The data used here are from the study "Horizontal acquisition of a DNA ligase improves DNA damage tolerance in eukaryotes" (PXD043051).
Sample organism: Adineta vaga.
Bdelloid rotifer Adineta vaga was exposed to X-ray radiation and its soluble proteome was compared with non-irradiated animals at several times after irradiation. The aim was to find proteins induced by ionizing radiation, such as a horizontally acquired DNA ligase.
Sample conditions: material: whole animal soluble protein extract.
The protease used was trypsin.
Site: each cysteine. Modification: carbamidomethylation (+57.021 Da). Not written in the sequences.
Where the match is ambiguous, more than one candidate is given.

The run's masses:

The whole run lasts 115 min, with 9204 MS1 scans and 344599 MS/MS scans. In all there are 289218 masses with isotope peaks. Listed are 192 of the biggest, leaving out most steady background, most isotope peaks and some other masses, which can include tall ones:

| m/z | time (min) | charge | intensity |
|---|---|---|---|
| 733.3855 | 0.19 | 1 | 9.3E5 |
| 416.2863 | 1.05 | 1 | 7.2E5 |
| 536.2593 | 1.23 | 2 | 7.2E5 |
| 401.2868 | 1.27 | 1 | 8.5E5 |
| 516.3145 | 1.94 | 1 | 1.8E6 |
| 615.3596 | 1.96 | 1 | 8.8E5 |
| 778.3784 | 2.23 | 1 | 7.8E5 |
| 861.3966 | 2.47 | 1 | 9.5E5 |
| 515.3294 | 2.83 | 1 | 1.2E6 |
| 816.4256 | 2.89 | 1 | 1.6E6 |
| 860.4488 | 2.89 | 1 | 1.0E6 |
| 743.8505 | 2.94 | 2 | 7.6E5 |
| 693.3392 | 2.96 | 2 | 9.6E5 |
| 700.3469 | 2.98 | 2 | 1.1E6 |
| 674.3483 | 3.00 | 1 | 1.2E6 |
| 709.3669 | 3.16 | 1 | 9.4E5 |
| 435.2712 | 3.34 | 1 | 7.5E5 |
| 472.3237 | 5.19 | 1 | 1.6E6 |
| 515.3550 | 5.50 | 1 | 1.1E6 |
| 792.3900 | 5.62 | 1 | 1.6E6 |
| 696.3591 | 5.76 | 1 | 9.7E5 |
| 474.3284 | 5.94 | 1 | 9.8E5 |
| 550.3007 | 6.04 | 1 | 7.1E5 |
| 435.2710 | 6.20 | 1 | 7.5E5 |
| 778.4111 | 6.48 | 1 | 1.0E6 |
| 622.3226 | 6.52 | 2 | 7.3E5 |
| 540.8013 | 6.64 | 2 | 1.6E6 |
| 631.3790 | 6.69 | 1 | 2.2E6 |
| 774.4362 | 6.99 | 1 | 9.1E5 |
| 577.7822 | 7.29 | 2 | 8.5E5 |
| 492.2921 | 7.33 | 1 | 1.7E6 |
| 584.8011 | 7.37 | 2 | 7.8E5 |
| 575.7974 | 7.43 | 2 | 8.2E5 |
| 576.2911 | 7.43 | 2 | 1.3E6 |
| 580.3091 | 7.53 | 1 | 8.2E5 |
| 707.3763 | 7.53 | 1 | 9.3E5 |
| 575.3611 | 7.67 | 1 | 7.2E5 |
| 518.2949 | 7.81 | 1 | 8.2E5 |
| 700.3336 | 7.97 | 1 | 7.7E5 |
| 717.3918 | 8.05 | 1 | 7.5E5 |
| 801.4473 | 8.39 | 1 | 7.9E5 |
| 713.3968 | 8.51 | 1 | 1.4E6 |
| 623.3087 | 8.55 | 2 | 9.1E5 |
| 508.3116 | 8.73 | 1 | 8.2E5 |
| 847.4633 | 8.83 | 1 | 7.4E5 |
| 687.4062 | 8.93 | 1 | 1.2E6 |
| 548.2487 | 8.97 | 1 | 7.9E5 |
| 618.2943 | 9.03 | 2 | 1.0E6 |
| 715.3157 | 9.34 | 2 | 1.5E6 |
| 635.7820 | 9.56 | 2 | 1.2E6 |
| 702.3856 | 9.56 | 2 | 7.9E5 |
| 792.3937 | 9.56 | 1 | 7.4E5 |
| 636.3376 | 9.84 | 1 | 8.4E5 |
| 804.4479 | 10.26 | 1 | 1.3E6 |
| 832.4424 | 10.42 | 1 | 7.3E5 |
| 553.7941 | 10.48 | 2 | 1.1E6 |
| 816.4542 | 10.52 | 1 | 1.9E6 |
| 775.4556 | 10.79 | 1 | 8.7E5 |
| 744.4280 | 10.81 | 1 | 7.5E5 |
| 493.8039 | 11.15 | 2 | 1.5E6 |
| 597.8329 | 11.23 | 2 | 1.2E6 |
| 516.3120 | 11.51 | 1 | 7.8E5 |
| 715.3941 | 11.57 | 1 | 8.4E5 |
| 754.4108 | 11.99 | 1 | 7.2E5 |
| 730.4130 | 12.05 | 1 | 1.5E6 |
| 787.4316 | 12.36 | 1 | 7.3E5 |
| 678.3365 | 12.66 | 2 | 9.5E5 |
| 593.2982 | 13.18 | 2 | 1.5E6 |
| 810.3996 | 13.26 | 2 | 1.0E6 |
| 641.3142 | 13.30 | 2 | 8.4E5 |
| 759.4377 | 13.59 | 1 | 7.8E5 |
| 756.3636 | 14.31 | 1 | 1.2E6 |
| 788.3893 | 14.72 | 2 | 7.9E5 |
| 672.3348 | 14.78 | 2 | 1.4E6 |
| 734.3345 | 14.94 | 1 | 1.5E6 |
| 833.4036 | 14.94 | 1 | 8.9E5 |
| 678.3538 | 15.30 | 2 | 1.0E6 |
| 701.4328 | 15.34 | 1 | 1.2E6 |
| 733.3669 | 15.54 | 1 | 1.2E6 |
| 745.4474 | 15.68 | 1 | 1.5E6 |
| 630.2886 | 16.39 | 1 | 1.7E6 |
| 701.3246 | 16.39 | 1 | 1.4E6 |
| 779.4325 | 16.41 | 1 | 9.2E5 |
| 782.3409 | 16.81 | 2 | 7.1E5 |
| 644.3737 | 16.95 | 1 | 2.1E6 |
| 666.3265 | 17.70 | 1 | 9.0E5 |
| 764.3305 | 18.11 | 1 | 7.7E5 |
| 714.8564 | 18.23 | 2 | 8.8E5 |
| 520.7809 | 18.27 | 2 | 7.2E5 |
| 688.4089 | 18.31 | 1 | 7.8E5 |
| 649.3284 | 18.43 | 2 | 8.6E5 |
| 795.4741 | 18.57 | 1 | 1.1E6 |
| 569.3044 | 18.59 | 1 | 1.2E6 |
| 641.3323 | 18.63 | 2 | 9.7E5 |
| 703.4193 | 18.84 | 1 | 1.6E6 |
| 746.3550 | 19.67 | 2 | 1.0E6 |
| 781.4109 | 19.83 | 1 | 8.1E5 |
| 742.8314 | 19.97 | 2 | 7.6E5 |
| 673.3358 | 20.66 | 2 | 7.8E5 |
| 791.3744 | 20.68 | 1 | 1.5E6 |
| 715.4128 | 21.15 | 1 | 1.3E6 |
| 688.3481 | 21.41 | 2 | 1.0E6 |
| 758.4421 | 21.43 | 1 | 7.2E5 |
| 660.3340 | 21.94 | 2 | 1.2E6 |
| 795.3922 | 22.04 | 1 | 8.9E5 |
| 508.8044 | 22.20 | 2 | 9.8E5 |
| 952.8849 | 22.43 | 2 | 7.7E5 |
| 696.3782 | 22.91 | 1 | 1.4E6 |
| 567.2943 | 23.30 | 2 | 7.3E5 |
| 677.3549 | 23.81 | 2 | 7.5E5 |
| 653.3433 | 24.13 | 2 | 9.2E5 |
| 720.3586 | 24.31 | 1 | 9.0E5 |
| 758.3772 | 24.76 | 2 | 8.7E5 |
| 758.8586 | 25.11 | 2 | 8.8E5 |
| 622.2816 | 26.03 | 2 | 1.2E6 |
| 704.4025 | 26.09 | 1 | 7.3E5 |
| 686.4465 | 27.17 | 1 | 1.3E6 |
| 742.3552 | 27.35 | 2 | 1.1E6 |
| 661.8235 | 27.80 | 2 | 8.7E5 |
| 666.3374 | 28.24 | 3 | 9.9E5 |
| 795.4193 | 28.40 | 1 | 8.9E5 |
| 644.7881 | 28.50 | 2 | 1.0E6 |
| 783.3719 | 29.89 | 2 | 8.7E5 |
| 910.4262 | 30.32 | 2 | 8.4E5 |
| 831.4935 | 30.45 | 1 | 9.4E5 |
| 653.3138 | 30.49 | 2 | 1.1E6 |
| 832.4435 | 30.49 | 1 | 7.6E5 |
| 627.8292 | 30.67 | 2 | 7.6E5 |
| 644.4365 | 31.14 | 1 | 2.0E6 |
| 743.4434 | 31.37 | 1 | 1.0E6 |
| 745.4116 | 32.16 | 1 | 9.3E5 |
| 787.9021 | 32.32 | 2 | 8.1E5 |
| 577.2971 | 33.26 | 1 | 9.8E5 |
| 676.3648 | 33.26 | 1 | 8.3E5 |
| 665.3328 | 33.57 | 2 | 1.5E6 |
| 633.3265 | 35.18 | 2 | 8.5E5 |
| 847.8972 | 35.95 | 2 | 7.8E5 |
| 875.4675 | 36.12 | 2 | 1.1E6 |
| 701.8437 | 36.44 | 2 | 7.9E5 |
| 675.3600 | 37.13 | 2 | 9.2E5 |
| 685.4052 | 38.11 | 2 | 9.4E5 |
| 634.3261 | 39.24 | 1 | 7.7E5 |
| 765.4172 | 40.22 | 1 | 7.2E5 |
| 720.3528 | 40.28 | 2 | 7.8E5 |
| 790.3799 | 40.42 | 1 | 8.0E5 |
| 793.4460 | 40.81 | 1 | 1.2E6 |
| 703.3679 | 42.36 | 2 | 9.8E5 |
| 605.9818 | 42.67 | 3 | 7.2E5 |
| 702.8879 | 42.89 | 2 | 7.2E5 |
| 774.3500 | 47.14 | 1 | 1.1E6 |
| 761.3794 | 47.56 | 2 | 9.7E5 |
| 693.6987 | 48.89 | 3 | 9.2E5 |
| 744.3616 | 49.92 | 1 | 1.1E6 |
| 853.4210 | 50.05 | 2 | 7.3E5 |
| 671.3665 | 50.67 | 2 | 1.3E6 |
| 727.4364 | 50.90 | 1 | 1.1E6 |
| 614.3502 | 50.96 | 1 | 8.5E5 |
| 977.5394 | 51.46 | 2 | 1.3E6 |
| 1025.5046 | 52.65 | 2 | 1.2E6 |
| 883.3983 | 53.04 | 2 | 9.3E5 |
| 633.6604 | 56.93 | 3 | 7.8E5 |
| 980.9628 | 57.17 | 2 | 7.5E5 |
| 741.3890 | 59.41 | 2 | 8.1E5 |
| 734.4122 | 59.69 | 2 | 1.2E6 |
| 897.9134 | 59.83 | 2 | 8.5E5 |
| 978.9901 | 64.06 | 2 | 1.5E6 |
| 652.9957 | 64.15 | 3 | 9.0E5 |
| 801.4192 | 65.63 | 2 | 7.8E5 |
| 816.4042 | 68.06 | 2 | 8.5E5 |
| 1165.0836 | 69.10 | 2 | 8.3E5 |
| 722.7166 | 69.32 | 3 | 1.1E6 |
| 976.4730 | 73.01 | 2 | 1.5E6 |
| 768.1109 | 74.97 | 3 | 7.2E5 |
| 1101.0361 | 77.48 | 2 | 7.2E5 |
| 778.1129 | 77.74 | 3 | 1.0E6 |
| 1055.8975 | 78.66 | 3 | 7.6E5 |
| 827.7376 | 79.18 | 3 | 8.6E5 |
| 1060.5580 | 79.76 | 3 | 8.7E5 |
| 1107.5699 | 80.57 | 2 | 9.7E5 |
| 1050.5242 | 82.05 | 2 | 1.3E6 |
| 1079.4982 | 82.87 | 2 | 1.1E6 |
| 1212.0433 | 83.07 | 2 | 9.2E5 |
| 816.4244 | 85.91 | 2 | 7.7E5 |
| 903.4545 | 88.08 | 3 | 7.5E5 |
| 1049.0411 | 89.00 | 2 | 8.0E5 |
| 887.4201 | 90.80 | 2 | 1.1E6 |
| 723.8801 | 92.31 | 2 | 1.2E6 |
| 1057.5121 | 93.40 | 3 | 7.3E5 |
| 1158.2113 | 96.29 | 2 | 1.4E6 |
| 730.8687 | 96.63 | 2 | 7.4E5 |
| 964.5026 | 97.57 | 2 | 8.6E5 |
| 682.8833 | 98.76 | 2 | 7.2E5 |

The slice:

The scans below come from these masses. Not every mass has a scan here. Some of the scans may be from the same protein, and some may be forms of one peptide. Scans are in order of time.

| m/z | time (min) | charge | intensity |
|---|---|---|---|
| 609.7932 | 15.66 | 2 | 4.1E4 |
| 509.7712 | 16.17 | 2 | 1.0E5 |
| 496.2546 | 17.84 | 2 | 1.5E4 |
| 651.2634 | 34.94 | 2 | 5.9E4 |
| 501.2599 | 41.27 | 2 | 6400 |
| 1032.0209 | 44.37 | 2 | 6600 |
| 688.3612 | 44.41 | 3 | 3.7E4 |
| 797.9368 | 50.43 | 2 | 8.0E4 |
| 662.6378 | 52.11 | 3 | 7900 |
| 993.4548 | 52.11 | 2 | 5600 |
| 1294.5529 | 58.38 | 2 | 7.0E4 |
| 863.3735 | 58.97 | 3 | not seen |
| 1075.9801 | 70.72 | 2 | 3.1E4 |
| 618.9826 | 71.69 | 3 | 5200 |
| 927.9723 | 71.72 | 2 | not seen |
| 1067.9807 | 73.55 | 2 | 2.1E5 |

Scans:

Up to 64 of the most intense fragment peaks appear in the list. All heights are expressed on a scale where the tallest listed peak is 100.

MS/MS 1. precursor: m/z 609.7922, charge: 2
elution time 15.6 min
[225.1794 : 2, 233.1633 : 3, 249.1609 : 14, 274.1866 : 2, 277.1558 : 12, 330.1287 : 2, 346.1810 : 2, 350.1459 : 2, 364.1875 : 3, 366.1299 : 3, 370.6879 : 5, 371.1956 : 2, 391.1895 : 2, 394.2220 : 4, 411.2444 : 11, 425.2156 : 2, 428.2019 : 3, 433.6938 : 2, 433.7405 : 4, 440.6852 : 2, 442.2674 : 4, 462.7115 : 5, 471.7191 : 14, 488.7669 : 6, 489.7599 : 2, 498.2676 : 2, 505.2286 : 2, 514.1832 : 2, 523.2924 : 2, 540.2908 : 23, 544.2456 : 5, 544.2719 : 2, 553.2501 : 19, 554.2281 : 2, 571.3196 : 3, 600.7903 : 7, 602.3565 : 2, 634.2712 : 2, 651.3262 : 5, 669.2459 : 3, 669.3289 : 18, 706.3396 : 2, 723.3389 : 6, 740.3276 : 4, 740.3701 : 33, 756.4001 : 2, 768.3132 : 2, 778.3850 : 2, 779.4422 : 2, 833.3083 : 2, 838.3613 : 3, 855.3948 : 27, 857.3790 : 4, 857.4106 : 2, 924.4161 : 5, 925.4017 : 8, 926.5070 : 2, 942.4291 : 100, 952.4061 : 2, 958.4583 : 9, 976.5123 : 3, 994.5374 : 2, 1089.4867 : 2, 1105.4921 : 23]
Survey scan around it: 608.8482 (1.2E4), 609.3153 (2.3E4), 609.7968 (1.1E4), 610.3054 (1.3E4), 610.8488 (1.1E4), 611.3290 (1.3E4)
Best candidate: not identified

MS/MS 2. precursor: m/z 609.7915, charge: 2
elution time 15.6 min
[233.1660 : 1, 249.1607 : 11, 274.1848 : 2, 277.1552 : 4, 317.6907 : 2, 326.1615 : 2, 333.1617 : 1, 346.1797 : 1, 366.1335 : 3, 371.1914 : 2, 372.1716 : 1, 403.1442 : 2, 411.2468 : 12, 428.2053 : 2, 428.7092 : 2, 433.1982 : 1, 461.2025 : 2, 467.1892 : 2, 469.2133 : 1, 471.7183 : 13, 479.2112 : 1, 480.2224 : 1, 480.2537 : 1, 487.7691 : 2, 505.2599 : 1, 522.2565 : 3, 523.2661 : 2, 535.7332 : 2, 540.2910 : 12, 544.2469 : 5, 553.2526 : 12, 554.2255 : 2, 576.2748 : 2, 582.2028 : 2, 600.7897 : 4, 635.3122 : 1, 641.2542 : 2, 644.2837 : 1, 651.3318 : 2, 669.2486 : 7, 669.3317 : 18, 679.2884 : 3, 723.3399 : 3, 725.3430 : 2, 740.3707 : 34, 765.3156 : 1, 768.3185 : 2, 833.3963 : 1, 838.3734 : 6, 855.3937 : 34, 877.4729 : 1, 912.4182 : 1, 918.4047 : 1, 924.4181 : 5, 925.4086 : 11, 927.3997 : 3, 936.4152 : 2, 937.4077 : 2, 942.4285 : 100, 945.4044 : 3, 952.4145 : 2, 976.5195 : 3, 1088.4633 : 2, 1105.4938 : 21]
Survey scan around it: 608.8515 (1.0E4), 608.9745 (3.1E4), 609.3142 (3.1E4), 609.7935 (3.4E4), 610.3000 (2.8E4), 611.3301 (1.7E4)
Best candidate: LYSDGE[+14.0157]EHVR, probability 75%
Ions assigned:
- 249.16: a2
- 274.18: y2
- 277.16: b2
- 346.18: b3-H2O
- 403.14: SDGE[+14.0157] internal
- 411.25: y3
- 428.21: y7(2+)
- 461.20: b4-H2O
- 467.19: GE[+14.0157]EH internal
- 471.72: y8(2+)
- 479.21: b4
- 523.27: y4-NH3
- 540.29: y4
- 544.25: y9-H2O(2+)
- 553.25: y9(2+)
- 600.79: parent-H2O(2+)
- 679.29: b6
- 723.34: y6-NH3
- 740.37: y6
- 838.37: y7-NH3
- 855.39: y7
- 924.42: y8-H2O
- 925.41: y8-NH3
- 927.40: b8-H2O
- 942.43: y8
- 945.40: b8
- 1088.46: y9-NH3
- 1105.49: y9

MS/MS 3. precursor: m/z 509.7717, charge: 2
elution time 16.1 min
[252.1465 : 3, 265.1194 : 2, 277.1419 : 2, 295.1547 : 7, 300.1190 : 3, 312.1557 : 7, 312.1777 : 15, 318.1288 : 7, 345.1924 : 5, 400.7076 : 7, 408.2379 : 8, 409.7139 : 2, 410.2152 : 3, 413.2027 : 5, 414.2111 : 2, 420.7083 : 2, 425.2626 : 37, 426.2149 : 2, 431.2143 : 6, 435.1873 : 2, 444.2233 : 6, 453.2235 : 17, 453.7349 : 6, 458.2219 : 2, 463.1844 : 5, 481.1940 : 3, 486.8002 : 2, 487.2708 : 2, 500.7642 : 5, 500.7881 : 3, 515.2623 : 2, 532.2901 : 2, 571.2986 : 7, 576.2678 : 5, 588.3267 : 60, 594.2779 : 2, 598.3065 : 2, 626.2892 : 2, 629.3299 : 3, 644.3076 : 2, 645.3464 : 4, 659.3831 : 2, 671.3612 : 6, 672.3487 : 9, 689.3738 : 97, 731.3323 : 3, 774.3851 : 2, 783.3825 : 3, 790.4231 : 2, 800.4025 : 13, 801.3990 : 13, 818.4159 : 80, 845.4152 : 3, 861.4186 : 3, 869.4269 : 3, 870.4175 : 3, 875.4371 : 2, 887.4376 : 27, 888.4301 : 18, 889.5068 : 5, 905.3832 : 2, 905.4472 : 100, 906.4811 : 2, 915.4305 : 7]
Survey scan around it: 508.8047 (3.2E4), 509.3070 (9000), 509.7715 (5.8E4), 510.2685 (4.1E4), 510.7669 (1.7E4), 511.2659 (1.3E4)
Best candidate: LSETYLHR, probability 99%
Ions assigned:
- 265.12: TY internal
- 295.15: y2-NH3
- 300.12: SET-H2O internal
- 312.16: b3-H2O
- 312.18: y2
- 318.13: SET internal
- 345.19: y5(2+)
- 400.71: y6-H2O(2+)
- 408.24: y3-NH3
- 409.71: y6(2+)
- 413.20: b4-H2O
- 414.21: YLH internal
- 425.26: y3
- 431.21: b4
- 444.22: y7-H2O(2+)
- 453.22: y7(2+)
- 481.19: SETY internal
- 500.76: parent-H2O(2+)
- 515.26: TYLH internal
- 571.30: y4-NH3
- 576.27: b5-H2O
- 588.33: y4
- 594.28: b5
- 671.36: y5-H2O
- 672.35: y5-NH3
- 689.37: y5
- 800.40: y6-H2O
- 801.40: y6-H2O iso1
- 818.42: y6
- 887.44: y7-H2O
- 888.43: y7-NH3
- 905.45: y7

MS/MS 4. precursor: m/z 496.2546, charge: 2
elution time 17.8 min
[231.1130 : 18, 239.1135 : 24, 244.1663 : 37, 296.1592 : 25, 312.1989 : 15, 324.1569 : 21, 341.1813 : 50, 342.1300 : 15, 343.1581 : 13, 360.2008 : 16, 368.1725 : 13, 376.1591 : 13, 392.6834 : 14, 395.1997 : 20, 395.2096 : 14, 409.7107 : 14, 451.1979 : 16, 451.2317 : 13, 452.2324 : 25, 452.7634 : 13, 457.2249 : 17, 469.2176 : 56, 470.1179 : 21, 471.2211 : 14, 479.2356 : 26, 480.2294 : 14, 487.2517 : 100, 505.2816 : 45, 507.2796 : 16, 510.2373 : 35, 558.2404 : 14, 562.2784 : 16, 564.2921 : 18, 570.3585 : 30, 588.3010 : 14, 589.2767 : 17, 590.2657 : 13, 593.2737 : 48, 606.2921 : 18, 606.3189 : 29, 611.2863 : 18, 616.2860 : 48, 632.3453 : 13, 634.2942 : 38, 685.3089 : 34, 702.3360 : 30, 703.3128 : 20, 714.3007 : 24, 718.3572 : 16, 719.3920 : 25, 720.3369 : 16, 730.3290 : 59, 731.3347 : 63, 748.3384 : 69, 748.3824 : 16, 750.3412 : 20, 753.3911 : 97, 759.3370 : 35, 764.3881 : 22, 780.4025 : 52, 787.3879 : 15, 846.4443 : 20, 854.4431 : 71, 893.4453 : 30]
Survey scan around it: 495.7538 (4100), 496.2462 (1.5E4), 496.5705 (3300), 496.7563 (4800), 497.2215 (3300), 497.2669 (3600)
Best candidate: HTFTFNPK, probability 99%
Ions assigned:
- 239.11: b2
- 244.17: y2
- 341.18: y3-NH3
- 368.17: b3-H2O
- 469.22: b4-H2O
- 487.25: parent-H2O(2+)
- 505.28: y4
- 510.24: FTFN internal
- 606.32: y5
- 616.29: b5-H2O
- 634.29: b5
- 730.33: b6-H2O
- 748.34: b6
- 753.39: y6
- 854.44: y7

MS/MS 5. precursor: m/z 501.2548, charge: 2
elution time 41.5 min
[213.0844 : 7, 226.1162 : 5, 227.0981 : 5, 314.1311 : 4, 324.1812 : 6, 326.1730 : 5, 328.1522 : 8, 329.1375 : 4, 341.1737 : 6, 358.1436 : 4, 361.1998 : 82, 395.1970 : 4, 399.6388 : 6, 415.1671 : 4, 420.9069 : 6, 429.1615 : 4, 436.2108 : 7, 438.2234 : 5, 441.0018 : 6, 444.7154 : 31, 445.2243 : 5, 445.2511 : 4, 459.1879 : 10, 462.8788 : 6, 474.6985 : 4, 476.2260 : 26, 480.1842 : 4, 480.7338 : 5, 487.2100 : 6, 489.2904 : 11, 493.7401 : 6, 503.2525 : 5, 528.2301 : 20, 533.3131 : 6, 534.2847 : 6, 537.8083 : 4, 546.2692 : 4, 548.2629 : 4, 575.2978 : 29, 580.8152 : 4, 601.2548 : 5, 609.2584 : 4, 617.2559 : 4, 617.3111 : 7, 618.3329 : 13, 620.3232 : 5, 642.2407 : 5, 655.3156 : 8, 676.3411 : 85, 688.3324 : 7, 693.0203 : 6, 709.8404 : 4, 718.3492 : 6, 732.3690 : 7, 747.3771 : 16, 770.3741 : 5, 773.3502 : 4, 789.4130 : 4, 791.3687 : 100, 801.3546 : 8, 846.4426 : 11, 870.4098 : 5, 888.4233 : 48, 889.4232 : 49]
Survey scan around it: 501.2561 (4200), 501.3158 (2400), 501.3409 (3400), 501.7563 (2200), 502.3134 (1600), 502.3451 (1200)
Best candidate: LPDTVDWR, probability 95%
Ions assigned:
- 326.17: b3
- 361.20: y2
- 444.72: y7(2+)
- 476.23: y3
- 528.23: PDTVD internal
- 575.30: y4
- 676.34: y5
- 773.35: y6-H2O
- 791.37: y6
- 870.41: y7-H2O
- 888.42: y7
- 889.42: y7 iso1

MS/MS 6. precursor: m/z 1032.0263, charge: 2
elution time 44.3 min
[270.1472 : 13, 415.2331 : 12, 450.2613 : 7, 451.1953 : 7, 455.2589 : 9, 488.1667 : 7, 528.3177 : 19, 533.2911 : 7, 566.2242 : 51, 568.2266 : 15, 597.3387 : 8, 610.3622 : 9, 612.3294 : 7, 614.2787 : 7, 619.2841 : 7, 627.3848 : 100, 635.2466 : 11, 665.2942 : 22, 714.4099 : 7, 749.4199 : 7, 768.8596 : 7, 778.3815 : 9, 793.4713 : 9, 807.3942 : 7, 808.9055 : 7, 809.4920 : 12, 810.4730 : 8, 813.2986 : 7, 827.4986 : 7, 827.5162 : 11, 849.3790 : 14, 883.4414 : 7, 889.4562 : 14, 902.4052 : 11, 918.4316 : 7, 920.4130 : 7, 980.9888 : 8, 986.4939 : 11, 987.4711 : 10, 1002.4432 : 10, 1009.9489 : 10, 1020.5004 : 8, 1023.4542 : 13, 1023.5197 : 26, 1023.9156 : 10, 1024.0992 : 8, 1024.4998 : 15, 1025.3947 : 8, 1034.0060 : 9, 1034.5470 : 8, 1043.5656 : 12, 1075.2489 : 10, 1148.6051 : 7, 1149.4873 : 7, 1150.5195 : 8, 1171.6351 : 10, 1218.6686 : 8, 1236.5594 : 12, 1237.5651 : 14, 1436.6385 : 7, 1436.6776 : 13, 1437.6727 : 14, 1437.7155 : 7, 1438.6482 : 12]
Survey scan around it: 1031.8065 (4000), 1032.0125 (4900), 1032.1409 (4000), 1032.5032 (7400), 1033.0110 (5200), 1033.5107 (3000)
Best candidate: QTGKLVSLSEQNLVDCSGK, probability 99%
Ions assigned:
- 415.23: b4
- 451.20: y4
- 528.32: b5
- 566.22: y5
- 610.36: b6-NH3
- 627.38: b6
- 665.29: y6
- 714.41: b7
- 749.42: b14(2+)
- 778.38: y7
- 809.49: b8-H2O
- 810.47: b8-NH3
- 827.50: b8
- 1023.52: parent-NH3(2+)
- 1043.57: b10
- 1171.64: b11
- 1236.56: y11
- 1237.57: y11 iso1
- 1436.68: y13
- 1437.67: y13 iso1

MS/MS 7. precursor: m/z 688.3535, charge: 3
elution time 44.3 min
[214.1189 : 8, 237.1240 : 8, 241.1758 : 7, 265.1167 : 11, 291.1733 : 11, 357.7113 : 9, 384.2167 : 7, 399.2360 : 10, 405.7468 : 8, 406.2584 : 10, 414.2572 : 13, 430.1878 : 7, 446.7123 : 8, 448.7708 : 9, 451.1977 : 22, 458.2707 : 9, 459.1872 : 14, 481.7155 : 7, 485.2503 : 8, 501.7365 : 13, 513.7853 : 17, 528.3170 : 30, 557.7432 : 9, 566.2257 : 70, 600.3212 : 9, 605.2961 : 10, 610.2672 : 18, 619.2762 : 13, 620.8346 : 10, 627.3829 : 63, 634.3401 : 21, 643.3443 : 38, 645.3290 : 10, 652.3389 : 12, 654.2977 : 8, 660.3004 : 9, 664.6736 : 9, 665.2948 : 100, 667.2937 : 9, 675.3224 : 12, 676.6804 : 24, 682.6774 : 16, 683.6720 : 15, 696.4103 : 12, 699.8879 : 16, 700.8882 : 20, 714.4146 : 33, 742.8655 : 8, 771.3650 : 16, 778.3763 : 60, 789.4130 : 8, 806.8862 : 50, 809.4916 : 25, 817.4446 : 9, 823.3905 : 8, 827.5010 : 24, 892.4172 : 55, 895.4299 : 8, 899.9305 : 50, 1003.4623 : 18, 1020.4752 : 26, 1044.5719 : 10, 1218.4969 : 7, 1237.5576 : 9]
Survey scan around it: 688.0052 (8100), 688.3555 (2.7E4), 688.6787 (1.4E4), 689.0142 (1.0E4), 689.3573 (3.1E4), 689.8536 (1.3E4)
Same neutral mass as scan 6, in a different charge state and at about the same time. Recurring here: scan 6's b5, b6, b7, b8, y4, y5, y6 and y7.
Best candidate: QTGKLVSLSEQNLVDCSGK, probability 99%
Ions assigned:
- 357.71: b7(2+)
- 414.26: b8(2+)
- 446.71: y8(2+)
- 448.77: b9-H2O(2+)
- 451.20: y4
- 459.19: SEQN internal
- 501.74: y9-H2O(2+)
- 513.79: b10-NH3(2+)
- 528.32: b5
- 566.23: y5
- 610.27: y11-NH3(2+)
- 627.38: b6
- 634.34: b12-H2O(2+)
- 643.34: b12(2+)
- 665.29: y6
- 675.32: y12(2+)
- 682.68: parent-NH3(3+)
- 696.41: b7-H2O
- 699.89: b13(2+)
- 714.41: b7
- 778.38: y7
- 809.49: b8-H2O
- 827.50: b8
- 892.42: y8
- 1003.46: y9-NH3
- 1020.48: y9

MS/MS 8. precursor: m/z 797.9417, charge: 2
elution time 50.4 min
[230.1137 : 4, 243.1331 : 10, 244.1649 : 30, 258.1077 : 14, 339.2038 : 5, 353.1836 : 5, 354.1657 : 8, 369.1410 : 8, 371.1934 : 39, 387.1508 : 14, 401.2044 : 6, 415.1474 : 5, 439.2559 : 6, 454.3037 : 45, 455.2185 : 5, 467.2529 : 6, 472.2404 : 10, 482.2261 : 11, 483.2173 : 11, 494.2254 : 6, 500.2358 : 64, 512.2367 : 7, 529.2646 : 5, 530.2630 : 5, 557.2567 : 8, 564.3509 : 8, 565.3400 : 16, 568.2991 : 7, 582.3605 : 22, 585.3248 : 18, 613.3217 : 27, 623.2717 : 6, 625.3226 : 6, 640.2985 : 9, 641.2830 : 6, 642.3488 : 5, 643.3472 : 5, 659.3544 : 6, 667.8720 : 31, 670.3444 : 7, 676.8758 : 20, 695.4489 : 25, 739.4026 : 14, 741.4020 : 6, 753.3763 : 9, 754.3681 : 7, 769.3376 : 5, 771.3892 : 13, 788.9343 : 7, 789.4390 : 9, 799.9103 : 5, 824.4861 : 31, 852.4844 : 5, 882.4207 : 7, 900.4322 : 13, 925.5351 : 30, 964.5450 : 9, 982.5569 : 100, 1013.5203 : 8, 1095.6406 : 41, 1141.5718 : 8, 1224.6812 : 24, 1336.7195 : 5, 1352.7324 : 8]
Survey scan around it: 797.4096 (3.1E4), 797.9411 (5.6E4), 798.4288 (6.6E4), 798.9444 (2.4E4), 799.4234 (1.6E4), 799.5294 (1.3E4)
Best candidate: IEQELGTEIQPIPK, probability 99%
Ions assigned:
- 230.11: EQ-CO internal
- 243.13: b2
- 244.16: y2
- 258.11: EQ internal
- 339.20: IQP internal
- 353.18: b3-H2O
- 354.17: b3-NH3
- 369.14: EQE-H2O internal
- 371.19: b3
- 387.15: EQE internal
- 401.20: ELGT internal
- 454.30: y4
- 472.24: a4
- 482.23: b4-H2O
- 483.22: b4-NH3
- 500.24: b4
- 565.34: y5-NH3
- 582.36: y5
- 585.32: a5
- 613.32: b5
- 642.35: a6
- 667.87: y12-H2O(2+)
- 670.34: b6
- 676.88: y12(2+)
- 695.45: y6
- 741.40: y13(2+)
- 753.38: b7-H2O
- 754.37: b7-NH3
- 771.39: b7
- 788.93: parent-H2O(2+)
- 789.44: parent-NH3(2+)
- 824.49: y7
- 882.42: b8-H2O
- 900.43: b8
- 925.54: y8
- 964.55: y9-H2O
- 982.56: y9
- 1013.52: b9
- 1095.64: y10
- 1141.57: b10
- 1224.68: y11
- 1352.73: y12

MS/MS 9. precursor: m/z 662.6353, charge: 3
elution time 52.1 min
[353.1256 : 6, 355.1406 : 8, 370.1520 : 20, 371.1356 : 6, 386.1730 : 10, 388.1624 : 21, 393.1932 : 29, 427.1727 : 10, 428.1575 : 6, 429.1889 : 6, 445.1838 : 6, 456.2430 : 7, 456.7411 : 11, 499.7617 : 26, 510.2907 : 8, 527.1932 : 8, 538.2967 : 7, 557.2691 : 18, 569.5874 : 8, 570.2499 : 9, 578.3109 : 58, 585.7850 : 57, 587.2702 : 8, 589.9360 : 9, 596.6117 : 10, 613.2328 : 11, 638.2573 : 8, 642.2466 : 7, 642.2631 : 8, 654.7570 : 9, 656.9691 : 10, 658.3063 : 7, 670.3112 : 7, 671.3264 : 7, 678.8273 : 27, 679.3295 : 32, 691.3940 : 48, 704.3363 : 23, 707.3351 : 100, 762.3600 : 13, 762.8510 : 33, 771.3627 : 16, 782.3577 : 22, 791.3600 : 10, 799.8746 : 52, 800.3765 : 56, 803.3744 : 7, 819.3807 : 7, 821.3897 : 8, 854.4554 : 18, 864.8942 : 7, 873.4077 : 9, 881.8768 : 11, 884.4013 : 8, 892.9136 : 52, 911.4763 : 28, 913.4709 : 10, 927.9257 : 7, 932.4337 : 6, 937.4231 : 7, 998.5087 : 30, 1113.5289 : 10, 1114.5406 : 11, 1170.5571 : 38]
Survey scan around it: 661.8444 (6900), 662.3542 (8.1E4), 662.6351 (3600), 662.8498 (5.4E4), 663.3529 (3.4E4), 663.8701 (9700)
Best candidate: NSWGQGWGDQGYIKM[+15.9949]SR, probability 99%
Ions assigned:
- 370.15: b3-H2O
- 371.14: b3-NH3
- 388.16: b3
- 427.17: b4-H2O
- 428.16: b4-NH3
- 429.19: WGQG internal
- 445.18: b4
- 499.76: y8(2+)
- 557.27: y9(2+)
- 585.79: y10(2+)
- 613.23: b6-NH3
- 656.97: parent-NH3(3+)
- 670.31: y11-NH3(2+)
- 678.83: y11(2+)
- 679.33: y11(2+) iso1
- 707.34: y12(2+)
- 762.36: y13-H2O(2+)
- 762.85: y13-NH3(2+)
- 771.36: y13(2+)
- 791.36: y14-NH3(2+)
- 799.87: y14(2+)
- 800.38: y14(2+) iso1
- 884.40: y15-NH3(2+)
- 892.91: y15(2+)
- 927.93: y16-NH3(2+)
- 998.51: y8
- 1113.53: y9
- 1114.54: y9 iso1
- 1170.56: y10

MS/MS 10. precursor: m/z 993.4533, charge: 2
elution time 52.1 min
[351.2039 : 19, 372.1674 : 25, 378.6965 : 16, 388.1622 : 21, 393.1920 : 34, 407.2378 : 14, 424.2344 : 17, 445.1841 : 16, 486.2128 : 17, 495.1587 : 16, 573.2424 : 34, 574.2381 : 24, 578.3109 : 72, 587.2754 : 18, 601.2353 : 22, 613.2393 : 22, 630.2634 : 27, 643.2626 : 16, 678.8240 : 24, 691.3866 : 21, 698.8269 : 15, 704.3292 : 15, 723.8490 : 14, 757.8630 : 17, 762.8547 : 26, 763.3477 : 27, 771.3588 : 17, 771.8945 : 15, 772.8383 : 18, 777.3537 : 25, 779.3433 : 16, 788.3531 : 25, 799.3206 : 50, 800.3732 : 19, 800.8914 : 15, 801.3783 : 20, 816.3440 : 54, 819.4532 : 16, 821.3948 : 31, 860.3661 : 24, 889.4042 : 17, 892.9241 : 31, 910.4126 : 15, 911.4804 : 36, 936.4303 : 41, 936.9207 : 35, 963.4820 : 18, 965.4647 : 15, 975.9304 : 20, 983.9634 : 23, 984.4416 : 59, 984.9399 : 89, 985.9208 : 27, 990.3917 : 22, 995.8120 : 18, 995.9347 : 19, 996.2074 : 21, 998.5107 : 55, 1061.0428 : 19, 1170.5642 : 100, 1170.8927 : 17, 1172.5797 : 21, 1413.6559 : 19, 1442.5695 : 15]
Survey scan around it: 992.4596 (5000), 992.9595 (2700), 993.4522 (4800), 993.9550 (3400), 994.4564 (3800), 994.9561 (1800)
Same neutral mass as scan 9, at another charge and at about the same time. The peaks in common include scan 9's b3, b4, y8, y10, y11(2+) and y13(2+).
Best candidate: NSWGQGWGDQGYIKM[+15.9949]SR, probability 99%
Ions assigned:
- 372.17: WGQ internal
- 388.16: b3
- 445.18: b4
- 573.24: b5
- 613.24: b6-NH3
- 630.26: b6
- 678.82: y11(2+)
- 698.83: y12-NH3(2+)
- 762.85: y13-NH3(2+)
- 771.36: y13(2+)
- 788.35: a7
- 799.32: b7-NH3
- 816.34: b7
- 936.43: y16(2+)
- 984.44: parent-H2O(2+)
- 984.94: parent-NH3(2+)
- 998.51: y8
- 1170.56: y10
- 1413.66: y12

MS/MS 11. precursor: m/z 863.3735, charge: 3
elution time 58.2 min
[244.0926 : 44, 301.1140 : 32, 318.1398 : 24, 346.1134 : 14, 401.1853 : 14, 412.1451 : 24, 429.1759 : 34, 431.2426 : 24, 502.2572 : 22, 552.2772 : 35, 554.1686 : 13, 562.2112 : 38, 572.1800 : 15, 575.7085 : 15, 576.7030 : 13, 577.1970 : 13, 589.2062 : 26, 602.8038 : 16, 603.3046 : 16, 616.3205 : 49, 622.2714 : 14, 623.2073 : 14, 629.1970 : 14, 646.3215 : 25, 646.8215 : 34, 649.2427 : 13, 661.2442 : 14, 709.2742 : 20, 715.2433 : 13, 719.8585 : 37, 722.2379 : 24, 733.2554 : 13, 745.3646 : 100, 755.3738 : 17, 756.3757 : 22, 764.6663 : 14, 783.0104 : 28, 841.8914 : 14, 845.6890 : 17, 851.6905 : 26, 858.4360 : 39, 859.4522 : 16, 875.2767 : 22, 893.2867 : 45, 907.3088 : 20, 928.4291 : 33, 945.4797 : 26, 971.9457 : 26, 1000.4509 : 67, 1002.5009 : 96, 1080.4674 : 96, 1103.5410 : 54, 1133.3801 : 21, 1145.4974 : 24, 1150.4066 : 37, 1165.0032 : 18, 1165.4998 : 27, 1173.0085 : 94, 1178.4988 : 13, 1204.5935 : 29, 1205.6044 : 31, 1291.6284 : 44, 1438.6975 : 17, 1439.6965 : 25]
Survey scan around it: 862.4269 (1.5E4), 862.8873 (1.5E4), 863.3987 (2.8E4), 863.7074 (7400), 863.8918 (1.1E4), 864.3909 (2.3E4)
Best candidate: no reliable match

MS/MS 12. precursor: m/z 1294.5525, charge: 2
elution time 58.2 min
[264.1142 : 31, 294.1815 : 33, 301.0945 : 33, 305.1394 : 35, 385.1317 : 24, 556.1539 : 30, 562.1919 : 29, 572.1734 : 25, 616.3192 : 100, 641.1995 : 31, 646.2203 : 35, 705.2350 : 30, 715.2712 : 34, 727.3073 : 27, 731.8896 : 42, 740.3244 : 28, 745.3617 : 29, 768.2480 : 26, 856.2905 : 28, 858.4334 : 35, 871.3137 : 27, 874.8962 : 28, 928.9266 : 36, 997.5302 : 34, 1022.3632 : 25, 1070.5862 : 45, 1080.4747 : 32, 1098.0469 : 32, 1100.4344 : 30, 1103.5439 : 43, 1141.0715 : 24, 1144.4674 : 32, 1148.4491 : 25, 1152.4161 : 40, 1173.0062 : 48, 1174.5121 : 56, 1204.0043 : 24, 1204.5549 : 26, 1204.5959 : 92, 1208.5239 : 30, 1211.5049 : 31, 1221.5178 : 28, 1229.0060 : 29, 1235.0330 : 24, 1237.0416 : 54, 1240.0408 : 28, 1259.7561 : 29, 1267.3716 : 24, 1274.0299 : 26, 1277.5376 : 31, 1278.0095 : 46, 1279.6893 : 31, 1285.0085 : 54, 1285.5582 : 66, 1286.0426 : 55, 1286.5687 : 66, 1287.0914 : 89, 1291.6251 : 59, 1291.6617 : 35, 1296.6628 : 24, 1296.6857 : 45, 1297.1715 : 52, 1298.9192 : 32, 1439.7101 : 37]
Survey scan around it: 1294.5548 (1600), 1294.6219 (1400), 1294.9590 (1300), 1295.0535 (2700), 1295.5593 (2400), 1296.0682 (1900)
Best candidate: unassigned

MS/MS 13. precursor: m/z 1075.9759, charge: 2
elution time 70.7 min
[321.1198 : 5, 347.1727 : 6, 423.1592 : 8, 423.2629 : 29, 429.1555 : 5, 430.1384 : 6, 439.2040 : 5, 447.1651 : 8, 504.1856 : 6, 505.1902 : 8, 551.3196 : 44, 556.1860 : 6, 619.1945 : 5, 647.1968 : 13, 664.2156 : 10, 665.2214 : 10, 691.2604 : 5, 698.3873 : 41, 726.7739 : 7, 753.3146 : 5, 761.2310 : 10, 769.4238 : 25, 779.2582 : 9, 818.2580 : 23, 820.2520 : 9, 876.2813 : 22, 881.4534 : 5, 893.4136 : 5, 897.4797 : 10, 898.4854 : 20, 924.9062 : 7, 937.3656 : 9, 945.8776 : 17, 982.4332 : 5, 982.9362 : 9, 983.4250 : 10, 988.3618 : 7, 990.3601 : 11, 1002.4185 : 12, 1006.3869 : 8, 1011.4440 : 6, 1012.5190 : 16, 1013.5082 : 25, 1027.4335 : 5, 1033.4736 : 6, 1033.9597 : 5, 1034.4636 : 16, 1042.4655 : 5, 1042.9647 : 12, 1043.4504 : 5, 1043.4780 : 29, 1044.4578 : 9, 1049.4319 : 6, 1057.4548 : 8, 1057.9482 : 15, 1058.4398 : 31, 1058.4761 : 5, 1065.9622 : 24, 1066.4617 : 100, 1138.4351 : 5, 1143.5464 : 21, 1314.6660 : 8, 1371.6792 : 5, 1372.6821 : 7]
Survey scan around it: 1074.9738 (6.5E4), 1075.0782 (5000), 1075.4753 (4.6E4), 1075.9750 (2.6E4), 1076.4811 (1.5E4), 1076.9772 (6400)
Best candidate: QGNM[+15.9949]GCNGGLMTQSFEYLK, probability 85%
Ions assigned:
- 423.26: y3
- 429.16: b4-H2O
- 430.14: b4-NH3
- 447.17: b4
- 504.19: b5
- 664.22: b6
- 761.23: b7-NH3
- 818.26: b8-NH3
- 983.43: y17(2+)
- 988.36: b10-NH3

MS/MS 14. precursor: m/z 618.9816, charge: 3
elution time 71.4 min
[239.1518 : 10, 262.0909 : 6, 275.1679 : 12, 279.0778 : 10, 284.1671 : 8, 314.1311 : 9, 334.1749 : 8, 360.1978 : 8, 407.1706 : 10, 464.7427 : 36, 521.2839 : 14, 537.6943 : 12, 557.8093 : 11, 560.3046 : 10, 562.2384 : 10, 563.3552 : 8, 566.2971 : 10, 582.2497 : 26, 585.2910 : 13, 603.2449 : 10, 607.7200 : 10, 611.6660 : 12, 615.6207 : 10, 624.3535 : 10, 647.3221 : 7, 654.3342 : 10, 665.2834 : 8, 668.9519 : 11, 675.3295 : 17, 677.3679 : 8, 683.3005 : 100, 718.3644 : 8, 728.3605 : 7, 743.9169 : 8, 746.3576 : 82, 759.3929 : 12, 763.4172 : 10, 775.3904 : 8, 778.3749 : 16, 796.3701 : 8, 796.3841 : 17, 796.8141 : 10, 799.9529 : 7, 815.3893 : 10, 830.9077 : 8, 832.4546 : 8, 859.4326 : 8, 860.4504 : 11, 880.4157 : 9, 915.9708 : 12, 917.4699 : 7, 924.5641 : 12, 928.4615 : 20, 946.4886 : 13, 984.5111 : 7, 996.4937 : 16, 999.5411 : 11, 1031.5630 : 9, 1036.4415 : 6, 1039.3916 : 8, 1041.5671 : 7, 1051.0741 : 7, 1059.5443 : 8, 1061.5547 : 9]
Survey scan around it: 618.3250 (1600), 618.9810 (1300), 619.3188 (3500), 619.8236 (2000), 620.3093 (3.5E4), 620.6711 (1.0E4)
Best candidate: FGHYGIAISLITYEDR, probability 99%
Ions assigned:
- 334.17: YGI internal
- 464.74: b9-H2O(2+)
- 521.28: b10-H2O(2+)
- 562.24: b5
- 582.25: y4
- 665.28: y5-H2O
- 675.33: b6
- 683.30: y5
- 718.36: a7
- 728.36: b7-H2O
- 746.36: b7
- 778.37: y6-H2O
- 796.38: y6
- 859.43: b8
- 928.46: b9-H2O
- 946.49: b9
- 996.49: y8
- 1031.56: a10
- 1041.57: b10-H2O
- 1059.54: b10

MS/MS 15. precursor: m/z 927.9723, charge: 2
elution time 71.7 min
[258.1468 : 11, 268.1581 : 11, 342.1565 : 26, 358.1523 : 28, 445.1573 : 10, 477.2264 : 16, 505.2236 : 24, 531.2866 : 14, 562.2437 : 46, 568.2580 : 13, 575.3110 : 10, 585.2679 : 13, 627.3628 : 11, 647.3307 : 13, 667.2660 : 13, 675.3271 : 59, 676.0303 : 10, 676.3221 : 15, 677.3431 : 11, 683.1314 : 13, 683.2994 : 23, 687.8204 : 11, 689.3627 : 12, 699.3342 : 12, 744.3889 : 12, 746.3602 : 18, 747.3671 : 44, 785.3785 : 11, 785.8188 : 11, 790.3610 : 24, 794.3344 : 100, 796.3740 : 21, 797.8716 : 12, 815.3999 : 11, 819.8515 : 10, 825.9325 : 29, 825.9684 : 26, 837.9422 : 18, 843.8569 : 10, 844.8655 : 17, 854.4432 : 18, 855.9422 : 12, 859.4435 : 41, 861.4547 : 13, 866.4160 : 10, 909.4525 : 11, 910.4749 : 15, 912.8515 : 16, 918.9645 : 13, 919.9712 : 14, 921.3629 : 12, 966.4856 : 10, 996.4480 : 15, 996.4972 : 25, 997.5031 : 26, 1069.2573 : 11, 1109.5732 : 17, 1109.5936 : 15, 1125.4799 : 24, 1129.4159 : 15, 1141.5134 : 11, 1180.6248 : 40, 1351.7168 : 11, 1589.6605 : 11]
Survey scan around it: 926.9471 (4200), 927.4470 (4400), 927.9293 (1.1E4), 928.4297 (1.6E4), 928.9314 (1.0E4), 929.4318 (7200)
The same neutral mass as scan 14, in a different charge state and at about the same time. Shared peaks include scan 14's b5, b6, b7, b8, y5, y6 and y8.
Best candidate: FGHYGIAISLITYEDR, probability 99%
Ions assigned:
- 342.16: b3
- 358.15: GHY internal
- 477.23: a4
- 505.22: b4
- 562.24: b5
- 647.33: a6
- 675.33: b6
- 683.30: y5
- 746.36: b7
- 796.37: y6
- 825.93: y14(2+)
- 854.44: y15(2+)
- 859.44: b8
- 909.45: y7
- 918.96: parent-H2O(2+)
- 996.50: y8
- 997.50: y8 iso1
- 1109.59: y9
- 1180.62: y10

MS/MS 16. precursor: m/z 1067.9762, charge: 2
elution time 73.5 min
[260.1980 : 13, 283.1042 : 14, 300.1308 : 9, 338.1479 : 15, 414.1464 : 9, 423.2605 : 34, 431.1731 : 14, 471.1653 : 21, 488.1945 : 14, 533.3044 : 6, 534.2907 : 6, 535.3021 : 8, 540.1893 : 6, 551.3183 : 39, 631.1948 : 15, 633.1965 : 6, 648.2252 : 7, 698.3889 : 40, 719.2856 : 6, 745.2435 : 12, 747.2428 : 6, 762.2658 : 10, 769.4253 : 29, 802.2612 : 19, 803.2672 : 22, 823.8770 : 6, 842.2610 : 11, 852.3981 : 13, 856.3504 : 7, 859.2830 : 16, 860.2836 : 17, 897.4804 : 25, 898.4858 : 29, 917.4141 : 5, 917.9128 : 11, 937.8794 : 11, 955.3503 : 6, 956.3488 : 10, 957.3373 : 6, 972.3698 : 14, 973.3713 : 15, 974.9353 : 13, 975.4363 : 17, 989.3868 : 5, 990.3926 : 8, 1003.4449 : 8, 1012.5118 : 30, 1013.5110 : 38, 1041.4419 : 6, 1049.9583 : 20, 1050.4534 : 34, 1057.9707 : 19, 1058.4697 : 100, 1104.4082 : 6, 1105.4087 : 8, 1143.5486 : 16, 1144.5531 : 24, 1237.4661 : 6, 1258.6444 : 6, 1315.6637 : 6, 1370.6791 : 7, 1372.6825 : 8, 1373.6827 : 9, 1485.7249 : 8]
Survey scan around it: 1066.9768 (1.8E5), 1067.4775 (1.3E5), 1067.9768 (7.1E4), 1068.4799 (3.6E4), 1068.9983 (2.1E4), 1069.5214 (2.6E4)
Relative to scan 13, this peptide measures about 16.00 Da lighter. Shared peaks include scan 13's y3. Shifted by that mass, divided by the ion's charge: that scan's b4 to 431.17, b5 to 488.19, b6 to 648.23, y17(2+) to 975.44.
Best candidate: QGNMGCNGGLMTQSFEYLK, probability 99%
Ions assigned:
- 260.20: y2
- 283.10: b3-NH3
- 300.13: b3
- 414.15: b4-NH3
- 423.26: y3
- 431.17: b4
- 471.17: b5-NH3
- 488.19: b5
- 534.29: y4-H2O
- 631.19: b6-NH3
- 648.23: b6
- 745.24: b7-NH3
- 762.27: b7
- 802.26: b8-NH3
- 859.28: b9-NH3
- 860.28: b9-NH3 iso1
- 972.37: b10-NH3
- 973.37: b10-NH3 iso1
- 975.44: y17(2+)
- 1373.68: y12

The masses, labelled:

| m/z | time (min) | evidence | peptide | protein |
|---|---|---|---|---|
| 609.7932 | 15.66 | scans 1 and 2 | LYSDGE[+14.0157]EHVR (uncertain) | a variant or close relative of G-protein coupled receptors family 1 profile domain-containing protein (A0A814GB74), if the peptide is right |
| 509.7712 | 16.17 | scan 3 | LSETYLHR | RNA helicase (A0A816FSI2) |
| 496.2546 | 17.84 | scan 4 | HTFTFNPK | G-protein coupled receptors family 1 profile domain-containing protein (A0A814GB74) |
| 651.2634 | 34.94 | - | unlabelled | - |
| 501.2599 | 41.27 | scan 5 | LPDTVDWR | G-protein coupled receptors family 1 profile domain-containing protein (A0A814GB74) |
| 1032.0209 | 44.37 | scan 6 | QTGKLVSLSEQNLVDCSGK | a variant or close relative of G-protein coupled receptors family 1 profile domain-containing protein (A0A814GB74) |
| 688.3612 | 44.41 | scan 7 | QTGKLVSLSEQNLVDCSGK | a variant or close relative of G-protein coupled receptors family 1 profile domain-containing protein (A0A814GB74) |
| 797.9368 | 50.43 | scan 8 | IEQELGTEIQPIPK | RNA helicase (A0A816FSI2) |
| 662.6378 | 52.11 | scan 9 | NSWGQGWGDQGYIKM[+15.9949]SR | a variant or close relative of G-protein coupled receptors family 1 profile domain-containing protein (A0A814GB74) |
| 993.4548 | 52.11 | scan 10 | NSWGQGWGDQGYIKM[+15.9949]SR | a variant or close relative of G-protein coupled receptors family 1 profile domain-containing protein (A0A814GB74) |
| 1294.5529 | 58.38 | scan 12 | unlabelled | - |
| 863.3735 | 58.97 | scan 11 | unlabelled | - |
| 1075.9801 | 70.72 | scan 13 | QGNM[+15.9949]GCNGGLMTQSFEYLK | a variant or close relative of G-protein coupled receptors family 1 profile domain-containing protein (A0A814GB74) |
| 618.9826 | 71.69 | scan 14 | FGHYGIAISLITYEDR | RNA helicase (A0A816FSI2) |
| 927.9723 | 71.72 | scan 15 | FGHYGIAISLITYEDR | RNA helicase (A0A816FSI2) |
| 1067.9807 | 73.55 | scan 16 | QGNMGCNGGLMTQSFEYLK | a variant or close relative of G-protein coupled receptors family 1 profile domain-containing protein (A0A814GB74) |

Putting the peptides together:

- Scans 3, 8, 14 and 15: 3 peptides of RNA helicase (XAT740_LOCUS57654, A0A816FSI2, Adineta ricciae). These scans cover residues 406-413, 420-435 and 441-454 of its 490 residues.
- Scans 4, 5, 6, 7, 9, 10, 13 and 16: 5 peptides of G-protein coupled receptors family 1 profile domain-containing protein (XAT740_LOCUS12859, A0A814GB74, Adineta ricciae) or of its close relatives. Scan 2 may belong here too.